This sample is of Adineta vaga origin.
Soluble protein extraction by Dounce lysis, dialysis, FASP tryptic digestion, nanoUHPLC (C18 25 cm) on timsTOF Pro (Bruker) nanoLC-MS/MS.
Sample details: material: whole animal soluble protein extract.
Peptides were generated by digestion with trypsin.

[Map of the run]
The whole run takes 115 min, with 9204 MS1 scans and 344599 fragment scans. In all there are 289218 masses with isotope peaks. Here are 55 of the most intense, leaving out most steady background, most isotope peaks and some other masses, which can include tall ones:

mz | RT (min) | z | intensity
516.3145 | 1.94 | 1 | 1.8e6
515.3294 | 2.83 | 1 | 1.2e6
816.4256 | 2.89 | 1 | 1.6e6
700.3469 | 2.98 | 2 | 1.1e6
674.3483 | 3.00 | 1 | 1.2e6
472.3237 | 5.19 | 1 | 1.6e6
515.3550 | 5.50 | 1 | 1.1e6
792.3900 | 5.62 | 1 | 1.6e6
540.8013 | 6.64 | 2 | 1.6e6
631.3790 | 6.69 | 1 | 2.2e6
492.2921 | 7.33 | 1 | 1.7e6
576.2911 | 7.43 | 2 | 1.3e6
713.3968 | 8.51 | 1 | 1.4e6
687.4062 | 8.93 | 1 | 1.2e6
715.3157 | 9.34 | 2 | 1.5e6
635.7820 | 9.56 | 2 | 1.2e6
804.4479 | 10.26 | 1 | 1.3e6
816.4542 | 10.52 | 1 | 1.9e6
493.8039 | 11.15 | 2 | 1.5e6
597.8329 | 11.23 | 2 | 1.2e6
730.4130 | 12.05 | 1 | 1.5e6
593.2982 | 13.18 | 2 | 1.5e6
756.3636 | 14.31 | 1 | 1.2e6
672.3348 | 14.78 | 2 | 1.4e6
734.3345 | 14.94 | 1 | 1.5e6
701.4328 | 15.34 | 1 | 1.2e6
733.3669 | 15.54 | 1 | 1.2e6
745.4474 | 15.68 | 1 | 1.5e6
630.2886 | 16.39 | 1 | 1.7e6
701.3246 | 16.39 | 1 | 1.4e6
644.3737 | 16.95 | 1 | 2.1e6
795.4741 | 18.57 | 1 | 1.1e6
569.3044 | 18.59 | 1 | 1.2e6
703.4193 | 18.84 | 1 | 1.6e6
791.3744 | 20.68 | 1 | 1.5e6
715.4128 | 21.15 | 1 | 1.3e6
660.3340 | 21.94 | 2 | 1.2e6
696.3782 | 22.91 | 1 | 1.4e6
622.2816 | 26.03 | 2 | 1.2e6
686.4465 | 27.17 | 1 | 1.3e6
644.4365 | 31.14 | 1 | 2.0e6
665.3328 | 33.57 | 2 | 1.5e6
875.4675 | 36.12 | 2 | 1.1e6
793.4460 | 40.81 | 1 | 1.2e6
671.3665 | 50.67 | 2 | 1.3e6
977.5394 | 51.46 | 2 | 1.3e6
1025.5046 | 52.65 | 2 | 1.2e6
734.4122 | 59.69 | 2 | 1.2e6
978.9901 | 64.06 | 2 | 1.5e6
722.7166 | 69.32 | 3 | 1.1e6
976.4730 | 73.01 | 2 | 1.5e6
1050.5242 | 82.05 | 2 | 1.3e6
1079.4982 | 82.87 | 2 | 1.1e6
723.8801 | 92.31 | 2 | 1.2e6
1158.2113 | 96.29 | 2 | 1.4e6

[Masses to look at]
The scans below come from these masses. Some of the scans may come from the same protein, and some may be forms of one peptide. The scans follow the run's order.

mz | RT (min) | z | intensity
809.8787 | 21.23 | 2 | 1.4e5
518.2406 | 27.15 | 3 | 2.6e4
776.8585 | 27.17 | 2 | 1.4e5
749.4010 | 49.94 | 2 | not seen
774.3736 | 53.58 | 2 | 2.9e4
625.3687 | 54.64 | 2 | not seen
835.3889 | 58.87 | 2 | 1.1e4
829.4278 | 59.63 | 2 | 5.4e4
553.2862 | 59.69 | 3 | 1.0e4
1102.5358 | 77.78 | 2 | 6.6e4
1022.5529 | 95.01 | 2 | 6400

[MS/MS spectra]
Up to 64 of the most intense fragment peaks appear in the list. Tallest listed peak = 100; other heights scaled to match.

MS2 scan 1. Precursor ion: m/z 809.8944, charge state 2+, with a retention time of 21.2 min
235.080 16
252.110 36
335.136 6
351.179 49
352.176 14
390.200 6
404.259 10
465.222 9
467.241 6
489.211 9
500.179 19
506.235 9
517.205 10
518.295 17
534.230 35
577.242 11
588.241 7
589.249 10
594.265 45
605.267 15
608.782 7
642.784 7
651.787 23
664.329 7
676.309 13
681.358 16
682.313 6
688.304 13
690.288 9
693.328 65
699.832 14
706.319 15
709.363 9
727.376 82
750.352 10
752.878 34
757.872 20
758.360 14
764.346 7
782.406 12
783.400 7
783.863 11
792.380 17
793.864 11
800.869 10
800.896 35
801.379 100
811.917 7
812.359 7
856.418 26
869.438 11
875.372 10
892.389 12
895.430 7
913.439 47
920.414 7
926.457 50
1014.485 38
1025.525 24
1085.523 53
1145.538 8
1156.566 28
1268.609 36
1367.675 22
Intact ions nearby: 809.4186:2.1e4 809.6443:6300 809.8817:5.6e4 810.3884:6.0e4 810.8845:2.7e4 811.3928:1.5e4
Suggested sequence: NHVNEVGSTYNSLGK
Conf.: 95%
Close rivals: none
Protein: a variant or close relative of Uncharacterized protein (BJG266_LOCUS10020, A0A818QS67, Adineta steineri)
Annotated peaks:
- parent-NH3^2, 801.38
- b6, 693.33
- y9, 926.46
- b3, 351.18
- b5, 594.27
- b2, 252.11
- y12, 1268.61
- parent-H2O^2, 800.90
- y14^2, 752.88
- y10, 1025.53
- b12^2, 651.79
- y13, 1367.68
- y5, 518.30
- b2-NH3, 235.08
- y6, 681.36
- b13-NH3^2, 699.83
- b6-NH3, 676.31
- y7, 782.41
- b5-NH3, 577.24
- y8, 869.44
- b7, 750.35
- b4, 465.22
- b12-H2O^2, 642.78
- b9-H2O, 920.41
- y6-NH3, 664.33

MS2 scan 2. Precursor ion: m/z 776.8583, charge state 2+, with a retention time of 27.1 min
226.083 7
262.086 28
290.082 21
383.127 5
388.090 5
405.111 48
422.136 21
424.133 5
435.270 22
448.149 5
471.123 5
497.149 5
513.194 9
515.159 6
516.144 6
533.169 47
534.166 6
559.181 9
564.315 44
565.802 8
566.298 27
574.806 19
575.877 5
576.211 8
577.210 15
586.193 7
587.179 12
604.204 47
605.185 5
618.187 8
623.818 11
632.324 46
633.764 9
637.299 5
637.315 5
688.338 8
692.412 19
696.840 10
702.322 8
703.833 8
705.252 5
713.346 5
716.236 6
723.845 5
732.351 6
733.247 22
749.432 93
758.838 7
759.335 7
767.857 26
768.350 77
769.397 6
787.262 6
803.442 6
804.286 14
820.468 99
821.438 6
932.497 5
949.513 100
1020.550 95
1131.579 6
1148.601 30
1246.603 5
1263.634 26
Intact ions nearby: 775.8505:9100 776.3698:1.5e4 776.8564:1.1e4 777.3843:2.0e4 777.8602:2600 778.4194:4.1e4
Suggested sequence: C[Carbamidomethyl]EDQAEAGKEFLR
Conf.: 99%
Close rivals: none
Protein: a variant or close relative of Uncharacterized protein (BJG266_LOCUS10020, A0A818QS67, Adineta steineri)
Annotated peaks:
- y8, 949.51
- y7, 820.47
- y9, 1020.55
- y6, 749.43
- parent-NH3^2, 768.35
- b3, 405.11
- b5, 604.20
- b4, 533.17
- y11^2, 632.32
- y4, 564.32
- y10, 1148.60
- a2, 262.09
- y10-NH3^2, 566.30
- y11, 1263.63
- parent-H2O^2, 767.86
- b6, 733.25
- y3, 435.27
- b2, 290.08
- y10^2, 574.81
- y5, 692.41
- b7, 804.29
- b5-NH3, 587.18
- y12^2, 696.84
- a5, 576.21
- y12-NH3^2, 688.34
- y10-H2O^2, 565.80
- b5-H2O, 586.19
- b4-H2O, 515.16
- y10-NH3, 1131.58
- y7-NH3, 803.44
- b4-NH3, 516.14
- b7-NH3, 787.26
- a6, 705.25
- y11-NH3, 1246.60
- y8-NH3, 932.50

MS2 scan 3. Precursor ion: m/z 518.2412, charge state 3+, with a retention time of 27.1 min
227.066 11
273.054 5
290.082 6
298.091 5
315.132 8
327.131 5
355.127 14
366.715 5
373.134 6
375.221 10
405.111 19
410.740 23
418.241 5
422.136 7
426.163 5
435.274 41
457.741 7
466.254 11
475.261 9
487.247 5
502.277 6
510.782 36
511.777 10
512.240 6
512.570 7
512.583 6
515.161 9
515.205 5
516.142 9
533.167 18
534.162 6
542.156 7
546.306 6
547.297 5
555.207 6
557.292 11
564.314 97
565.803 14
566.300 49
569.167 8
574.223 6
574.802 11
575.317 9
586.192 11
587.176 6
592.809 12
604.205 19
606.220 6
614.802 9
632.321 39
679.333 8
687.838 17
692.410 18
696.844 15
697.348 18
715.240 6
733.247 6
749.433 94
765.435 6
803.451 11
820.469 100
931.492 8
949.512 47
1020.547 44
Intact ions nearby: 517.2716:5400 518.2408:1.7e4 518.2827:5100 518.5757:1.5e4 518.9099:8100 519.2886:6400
Same neutral mass as scan 2, in a different charge state and at about the same time. Shared peaks include that scan's y5, y6, y7, y8, y9, y10^2, y11^2 and y12^2.
Suggested sequence: C[Carbamidomethyl]EDQAEAGKEFLR
Conf.: 99%
Close rivals: none
Protein: a variant or close relative of Uncharacterized protein (BJG266_LOCUS10020, A0A818QS67, Adineta steineri)
Annotated peaks:
- y7, 820.47
- y4, 564.31
- y6, 749.43
- y10-NH3^2, 566.30
- y8, 949.51
- y9, 1020.55
- y3, 435.27
- y11^2, 632.32
- y9^2, 510.78
- y7^2, 410.74
- b3, 405.11
- b5, 604.21
- y5, 692.41
- y12^2+i, 697.35
- b4, 533.17
- y12-H2O^2, 687.84
- y12^2, 696.84
- int(EDQ-H2O), 355.13
- y10-H2O^2, 565.80
- y7-NH3, 803.45
- b5-H2O, 586.19
- y8-H2O^2, 466.25
- y10^2, 574.80
- y6^2, 375.22
- b4-NH3, 516.14
- b4-H2O, 515.16
- y8^2, 475.26
- int(DQA), 315.13
- y8-H2O, 931.49
- parent-NH3^3, 512.57
- b2, 290.08
- b6-H2O, 715.24
- b6, 733.25
- y4-H2O, 546.31
- int(EDQ), 373.13
- b5-NH3, 587.18
- parent-H2O^3, 512.24
- y3-NH3, 418.24
- y4-NH3, 547.30

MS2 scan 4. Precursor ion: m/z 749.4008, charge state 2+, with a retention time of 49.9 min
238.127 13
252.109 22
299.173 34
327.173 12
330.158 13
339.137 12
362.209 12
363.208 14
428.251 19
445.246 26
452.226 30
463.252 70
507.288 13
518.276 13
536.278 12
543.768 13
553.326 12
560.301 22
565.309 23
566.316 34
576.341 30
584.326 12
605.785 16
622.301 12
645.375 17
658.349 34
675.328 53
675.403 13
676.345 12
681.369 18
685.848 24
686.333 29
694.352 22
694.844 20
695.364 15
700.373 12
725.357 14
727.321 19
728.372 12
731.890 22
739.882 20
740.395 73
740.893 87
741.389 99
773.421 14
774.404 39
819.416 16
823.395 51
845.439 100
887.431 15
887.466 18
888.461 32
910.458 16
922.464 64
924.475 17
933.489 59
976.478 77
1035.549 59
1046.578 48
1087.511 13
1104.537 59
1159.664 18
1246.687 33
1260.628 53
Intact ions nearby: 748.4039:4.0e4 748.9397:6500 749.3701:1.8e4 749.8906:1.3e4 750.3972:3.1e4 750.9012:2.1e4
Suggested sequence: HNSLIEEVITQSK
Conf.: 99%
Close rivals: none
Protein: Cullin-5 (VCS650_LOCUS28378, A0A815A3L5, Adineta steineri)
Annotated peaks:
- parent-NH3^2+i, 741.39
- parent-NH3^2, 740.89
- parent-H2O^2, 740.40
- y4, 463.25
- b8, 922.46
- y8, 933.49
- b9, 1035.55
- b7, 823.40
- y9, 1046.58
- y11, 1246.69
- y5, 576.34
- b4, 452.23
- y4-H2O, 445.25
- b5, 565.31
- b2, 252.11
- b6, 694.35
- int(NSLI), 428.25
- y10, 1159.66
- y6, 675.40
- b9^2, 518.28
- b3, 339.14
- b12^2, 676.35

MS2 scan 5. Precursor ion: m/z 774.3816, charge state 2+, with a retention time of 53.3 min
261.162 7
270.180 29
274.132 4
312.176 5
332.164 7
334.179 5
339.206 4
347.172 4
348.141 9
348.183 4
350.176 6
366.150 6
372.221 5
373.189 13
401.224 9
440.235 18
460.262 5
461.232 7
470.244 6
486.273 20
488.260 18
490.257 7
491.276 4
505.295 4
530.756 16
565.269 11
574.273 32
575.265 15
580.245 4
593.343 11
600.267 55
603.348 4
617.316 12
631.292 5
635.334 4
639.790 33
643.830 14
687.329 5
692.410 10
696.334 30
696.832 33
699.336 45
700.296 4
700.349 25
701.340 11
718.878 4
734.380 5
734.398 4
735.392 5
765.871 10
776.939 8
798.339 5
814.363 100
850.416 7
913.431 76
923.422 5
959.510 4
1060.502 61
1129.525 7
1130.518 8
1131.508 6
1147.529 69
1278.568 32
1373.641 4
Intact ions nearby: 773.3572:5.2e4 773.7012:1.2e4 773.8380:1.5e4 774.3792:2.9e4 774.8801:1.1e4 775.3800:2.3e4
Suggested sequence: GVIMSFVDVC[Carbamidomethyl]QHR
Conf.: 99%
Close rivals: none
Protein: Cullin-5 (VCS650_LOCUS28378, A0A815A3L5, Adineta steineri)
Annotated peaks:
- y6, 814.36
- y7, 913.43
- y9, 1147.53
- y8, 1060.50
- y4, 600.27
- y5, 699.34
- y10^2, 639.79
- y11^2+i, 696.83
- y9^2, 574.27
- y10, 1278.57
- y11^2, 696.33
- b3, 270.18
- b5, 488.26
- y3, 440.24
- y8^2, 530.76
- b6-H2O, 617.32
- y9-H2O^2, 565.27
- parent-NH3^2, 765.87
- b4, 401.22
- int(MSF-H2O), 348.14
- y9-NH3, 1130.52
- int(IMS), 332.16
- y9-H2O, 1129.53
- b5-H2O, 470.24
- int(MSF), 366.15
- int(SFV), 334.18
- y2, 312.18
- a5, 460.26
- b12^2, 687.33
- b6, 635.33
- b7, 734.40
- b12, 1373.64

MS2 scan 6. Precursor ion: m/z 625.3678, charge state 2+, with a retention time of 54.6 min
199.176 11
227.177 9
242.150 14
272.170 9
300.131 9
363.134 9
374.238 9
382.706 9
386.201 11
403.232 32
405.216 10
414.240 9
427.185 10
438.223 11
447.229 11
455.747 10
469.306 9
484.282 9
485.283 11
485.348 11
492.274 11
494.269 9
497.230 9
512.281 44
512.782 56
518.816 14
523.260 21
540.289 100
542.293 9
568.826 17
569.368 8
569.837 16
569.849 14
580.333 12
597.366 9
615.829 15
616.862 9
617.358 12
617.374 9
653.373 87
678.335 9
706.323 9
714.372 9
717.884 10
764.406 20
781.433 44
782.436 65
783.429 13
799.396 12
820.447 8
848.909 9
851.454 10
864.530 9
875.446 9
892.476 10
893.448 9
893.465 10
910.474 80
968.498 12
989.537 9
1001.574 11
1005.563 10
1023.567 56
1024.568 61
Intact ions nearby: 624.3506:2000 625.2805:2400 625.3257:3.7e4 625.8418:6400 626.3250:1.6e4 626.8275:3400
Suggested sequence: LLLEQIHLDR
Conf.: 99%
Close rivals: none
Protein: Cullin-5 (VCS650_LOCUS28378, A0A815A3L5, Adineta steineri)
Annotated peaks:
- y4, 540.29
- y5, 653.37
- y7, 910.47
- y8+i, 1024.57
- y8, 1023.57
- y8^2+i, 512.78
- y6, 781.43
- y8^2, 512.28
- y3, 403.23
- y4-NH3, 523.26
- y6-NH3, 764.41
- y9^2, 568.83
- int(QI), 242.15
- parent-NH3^2+i, 617.36
- b5-NH3, 580.33
- y3-NH3, 386.20
- y7-NH3^2, 447.23
- y7-H2O, 892.48
- y8-H2O, 1005.56
- y7^2, 455.75
- y7-NH3, 893.45
- parent-NH3^2, 616.86
- y6-NH3^2, 382.71
- b4, 469.31
- b5, 597.37
- b2, 227.18
- a5, 569.37

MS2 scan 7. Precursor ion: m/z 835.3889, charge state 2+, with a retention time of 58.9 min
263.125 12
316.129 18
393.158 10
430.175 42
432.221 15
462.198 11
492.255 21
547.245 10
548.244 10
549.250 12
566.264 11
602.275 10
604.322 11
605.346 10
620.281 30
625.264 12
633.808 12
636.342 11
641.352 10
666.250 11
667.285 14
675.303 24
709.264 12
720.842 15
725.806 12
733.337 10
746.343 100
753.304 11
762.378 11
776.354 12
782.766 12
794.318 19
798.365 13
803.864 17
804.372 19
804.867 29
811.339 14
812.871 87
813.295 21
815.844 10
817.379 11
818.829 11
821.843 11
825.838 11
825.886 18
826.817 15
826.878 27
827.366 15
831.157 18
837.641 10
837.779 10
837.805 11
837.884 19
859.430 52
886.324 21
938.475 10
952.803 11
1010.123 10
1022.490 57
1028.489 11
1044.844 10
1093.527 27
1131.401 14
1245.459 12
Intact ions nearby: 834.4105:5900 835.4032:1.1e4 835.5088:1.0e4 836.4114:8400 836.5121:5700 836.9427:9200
Suggested sequence: WENFAYIAQDEGAR
Conf.: 99%
Close rivals: none
Protein: Cullin-5 (VCS650_LOCUS28378, A0A815A3L5, Adineta steineri)
Annotated peaks:
- y7, 746.34
- y9, 1022.49
- y8, 859.43
- b3, 430.18
- y10, 1093.53
- parent-NH3^2, 826.88
- y6, 675.30
- b6-NH3, 794.32
- b2, 316.13
- y4, 432.22
- b6, 811.34
- int(ENFA), 462.20
- y13-H2O^2, 733.34
- y5, 547.25

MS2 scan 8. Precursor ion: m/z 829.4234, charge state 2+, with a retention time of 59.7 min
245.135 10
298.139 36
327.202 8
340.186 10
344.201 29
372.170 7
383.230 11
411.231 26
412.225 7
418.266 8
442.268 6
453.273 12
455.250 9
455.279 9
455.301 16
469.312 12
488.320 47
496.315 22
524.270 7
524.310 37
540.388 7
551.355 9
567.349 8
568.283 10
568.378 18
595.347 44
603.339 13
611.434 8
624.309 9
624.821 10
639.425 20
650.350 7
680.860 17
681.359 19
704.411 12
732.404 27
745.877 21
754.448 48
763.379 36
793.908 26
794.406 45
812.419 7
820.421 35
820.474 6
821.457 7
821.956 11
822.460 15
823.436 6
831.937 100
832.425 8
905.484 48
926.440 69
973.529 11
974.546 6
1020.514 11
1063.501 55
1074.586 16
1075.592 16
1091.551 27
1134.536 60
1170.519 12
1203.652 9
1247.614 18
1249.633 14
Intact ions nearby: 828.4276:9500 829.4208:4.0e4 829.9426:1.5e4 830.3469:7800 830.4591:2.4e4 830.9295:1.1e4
Suggested sequence: APELLAHYC[Carbamidomethyl]DSLLR
Conf.: 99%
Close rivals: none
Protein: Cullin-5 (VCS650_LOCUS28378, A0A815A3L5, Adineta steineri)
Annotated peaks:
- y7, 926.44
- y9, 1134.54
- y8, 1063.50
- y4, 488.32
- y13^2+i, 794.41
- b6, 595.35
- b5, 524.31
- y6, 763.38
- b3, 298.14
- parent-H2O^2, 820.42
- b7, 732.40
- b4, 411.23
- y13^2, 793.91
- a5, 496.32
- y11^2+i, 681.36
- y10, 1247.61
- y11^2, 680.86
- y5, 603.34
- b10, 1170.52
- int(PELL), 453.27
- a7, 704.41
- a4, 383.23
- int(PEL), 340.19
- y10^2, 624.31
- a6, 567.35
- int(AHY), 372.17

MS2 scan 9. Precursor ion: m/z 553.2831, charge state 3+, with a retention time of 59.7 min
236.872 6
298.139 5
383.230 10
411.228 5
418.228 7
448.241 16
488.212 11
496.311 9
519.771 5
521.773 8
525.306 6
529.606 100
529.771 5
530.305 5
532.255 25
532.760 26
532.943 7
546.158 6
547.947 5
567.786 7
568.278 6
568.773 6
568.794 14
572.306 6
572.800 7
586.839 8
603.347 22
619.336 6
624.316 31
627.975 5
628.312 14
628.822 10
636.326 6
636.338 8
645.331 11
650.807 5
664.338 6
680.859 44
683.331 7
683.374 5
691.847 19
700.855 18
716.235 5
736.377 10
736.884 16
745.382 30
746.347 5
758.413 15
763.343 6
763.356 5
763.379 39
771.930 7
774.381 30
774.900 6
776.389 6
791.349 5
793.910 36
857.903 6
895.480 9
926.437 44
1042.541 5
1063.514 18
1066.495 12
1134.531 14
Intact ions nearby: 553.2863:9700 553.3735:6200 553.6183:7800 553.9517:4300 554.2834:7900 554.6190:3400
The same neutral mass as scan 8, in a different charge state and at about the same time. Shared peaks include scan 8's y5, y6, y7, y8, y9, y10^2, y11^2 and y13^2.
Suggested sequence: APELLAHYC[Carbamidomethyl]DSLLR
Conf.: 99%
Close rivals: none
Protein: Cullin-5 (VCS650_LOCUS28378, A0A815A3L5, Adineta steineri)
Annotated peaks:
- y13^3, 529.61
- y11^2, 680.86
- y7, 926.44
- y6, 763.38
- y13^2, 793.91
- y10^2, 624.32
- y12^2, 745.38
- y8^2+i, 532.76
- y8^2, 532.26
- y5, 603.35
- y8, 1063.51
- b8^2, 448.24
- y12-H2O^2+i, 736.88
- y9, 1134.53
- a4, 383.23
- y12-H2O^2, 736.38
- b8, 895.48
- b4, 411.23
- y6-NH3, 746.35
- b3, 298.14

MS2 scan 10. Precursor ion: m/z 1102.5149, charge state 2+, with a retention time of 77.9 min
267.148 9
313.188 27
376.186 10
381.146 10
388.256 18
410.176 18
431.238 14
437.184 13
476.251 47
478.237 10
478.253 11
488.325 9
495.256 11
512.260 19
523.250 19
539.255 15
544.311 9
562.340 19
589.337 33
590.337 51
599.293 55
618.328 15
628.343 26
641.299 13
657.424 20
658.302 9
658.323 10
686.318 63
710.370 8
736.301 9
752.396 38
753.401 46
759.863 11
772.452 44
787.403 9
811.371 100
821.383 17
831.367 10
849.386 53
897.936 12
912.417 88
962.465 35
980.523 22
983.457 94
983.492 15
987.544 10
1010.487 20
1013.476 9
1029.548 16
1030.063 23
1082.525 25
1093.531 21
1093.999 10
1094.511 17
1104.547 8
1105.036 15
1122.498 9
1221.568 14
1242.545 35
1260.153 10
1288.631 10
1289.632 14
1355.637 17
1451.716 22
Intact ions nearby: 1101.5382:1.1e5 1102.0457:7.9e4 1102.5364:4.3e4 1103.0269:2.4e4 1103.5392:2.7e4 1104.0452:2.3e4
Suggested sequence: FFDIYYLC[Carbamidomethyl]VATPDSHAER
Conf.: 99%
Close rivals: none
Protein: Cullin-5 (VCS650_LOCUS28378, A0A815A3L5, Adineta steineri)
Annotated peaks:
- y7, 811.37
- y9, 983.46
- y8, 912.42
- b5, 686.32
- y5, 599.29
- b6, 849.39
- b7, 962.47
- y11, 1242.55
- y10, 1082.53
- b4, 523.25
- y4, 512.26
- b3, 410.18
- y12, 1355.64
- a6, 821.38
- a8, 1094.51
- int(FDIY), 539.26
- b9, 1221.57
- int(YLC[Carbamidomethyl]), 437.18
- y15^2, 897.94
- y13^2, 759.86
- a5, 658.32
- parent-NH3^2, 1094.00
- b6-H2O, 831.37
- int(FDI), 376.19
- b8, 1122.50
- a2, 267.15

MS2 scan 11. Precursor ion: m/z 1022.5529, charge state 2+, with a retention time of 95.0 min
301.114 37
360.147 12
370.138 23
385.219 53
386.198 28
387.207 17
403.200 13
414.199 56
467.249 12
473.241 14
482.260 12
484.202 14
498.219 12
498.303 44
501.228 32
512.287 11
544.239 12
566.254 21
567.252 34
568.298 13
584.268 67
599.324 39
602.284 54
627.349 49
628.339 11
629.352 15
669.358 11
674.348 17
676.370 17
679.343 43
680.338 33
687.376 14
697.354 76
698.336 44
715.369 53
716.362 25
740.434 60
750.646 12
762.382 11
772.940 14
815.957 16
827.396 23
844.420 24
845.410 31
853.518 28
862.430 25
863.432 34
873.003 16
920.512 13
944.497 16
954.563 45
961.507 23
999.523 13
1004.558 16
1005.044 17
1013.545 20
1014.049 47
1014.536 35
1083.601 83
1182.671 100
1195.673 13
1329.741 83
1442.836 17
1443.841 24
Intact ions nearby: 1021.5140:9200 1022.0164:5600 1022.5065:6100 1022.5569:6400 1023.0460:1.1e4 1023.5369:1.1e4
Suggested sequence: GENLSTLFVETLLELHTK
Conf.: 99%
Close rivals: none
Protein: Cullin-5 (VCS650_LOCUS28378, A0A815A3L5, Adineta steineri)
Annotated peaks:
- y10, 1182.67
- y9, 1083.60
- y11, 1329.74
- b7-H2O, 697.35
- b6-H2O, 584.27
- y6, 740.43
- b4, 414.20
- b6, 602.28
- y3, 385.22
- b7, 715.37
- y5, 627.35
- parent-NH3^2, 1014.05
- y8, 954.56
- b7-NH3, 698.34
- y4, 498.30
- b3, 301.11
- b5, 501.23
- b8-NH3, 845.41
- y7, 853.52
- b8, 862.43
- b8-H2O, 844.42
- y12+i, 1443.84
- b9, 961.51
- parent-H2O^2, 1013.55
- y12, 1442.84
- y14^2, 815.96
- b5-NH3, 484.20
- y16-H2O^2, 920.51

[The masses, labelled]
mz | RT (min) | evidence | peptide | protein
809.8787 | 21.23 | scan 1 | NHVNEVGSTYNSLGK | a variant or close relative of Uncharacterized protein (A0A818QS67)
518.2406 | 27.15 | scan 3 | C[Carbamidomethyl]EDQAEAGKEFLR | a variant or close relative of Uncharacterized protein (A0A818QS67)
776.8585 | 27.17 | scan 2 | C[Carbamidomethyl]EDQAEAGKEFLR | a variant or close relative of Uncharacterized protein (A0A818QS67)
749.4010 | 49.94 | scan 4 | HNSLIEEVITQSK | Cullin-5 (A0A815A3L5)
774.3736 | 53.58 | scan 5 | GVIMSFVDVC[Carbamidomethyl]QHR | Cullin-5 (A0A815A3L5)
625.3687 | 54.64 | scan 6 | LLLEQIHLDR | Cullin-5 (A0A815A3L5)
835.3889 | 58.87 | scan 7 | WENFAYIAQDEGAR | Cullin-5 (A0A815A3L5)
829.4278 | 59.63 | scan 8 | APELLAHYC[Carbamidomethyl]DSLLR | Cullin-5 (A0A815A3L5)
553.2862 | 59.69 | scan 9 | APELLAHYC[Carbamidomethyl]DSLLR | Cullin-5 (A0A815A3L5)
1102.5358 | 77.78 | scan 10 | FFDIYYLC[Carbamidomethyl]VATPDSHAER | Cullin-5 (A0A815A3L5)
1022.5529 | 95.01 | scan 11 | GENLSTLFVETLLELHTK | Cullin-5 (A0A815A3L5)

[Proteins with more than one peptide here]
- Scans 1, 2 and 3: 2 peptides of Uncharacterized protein (BJG266_LOCUS10020, A0A818QS67, Adineta steineri) or of its close relatives.
- Scans 4, 5, 6, 7, 8, 9, 10 and 11: 7 peptides of Cullin-5 (VCS650_LOCUS28378, A0A815A3L5, Adineta steineri). These scans cover residues 43-60, 169-178, 190-202, 339-356, 395-408, 712-724 and 832-845 of its 1164 residues.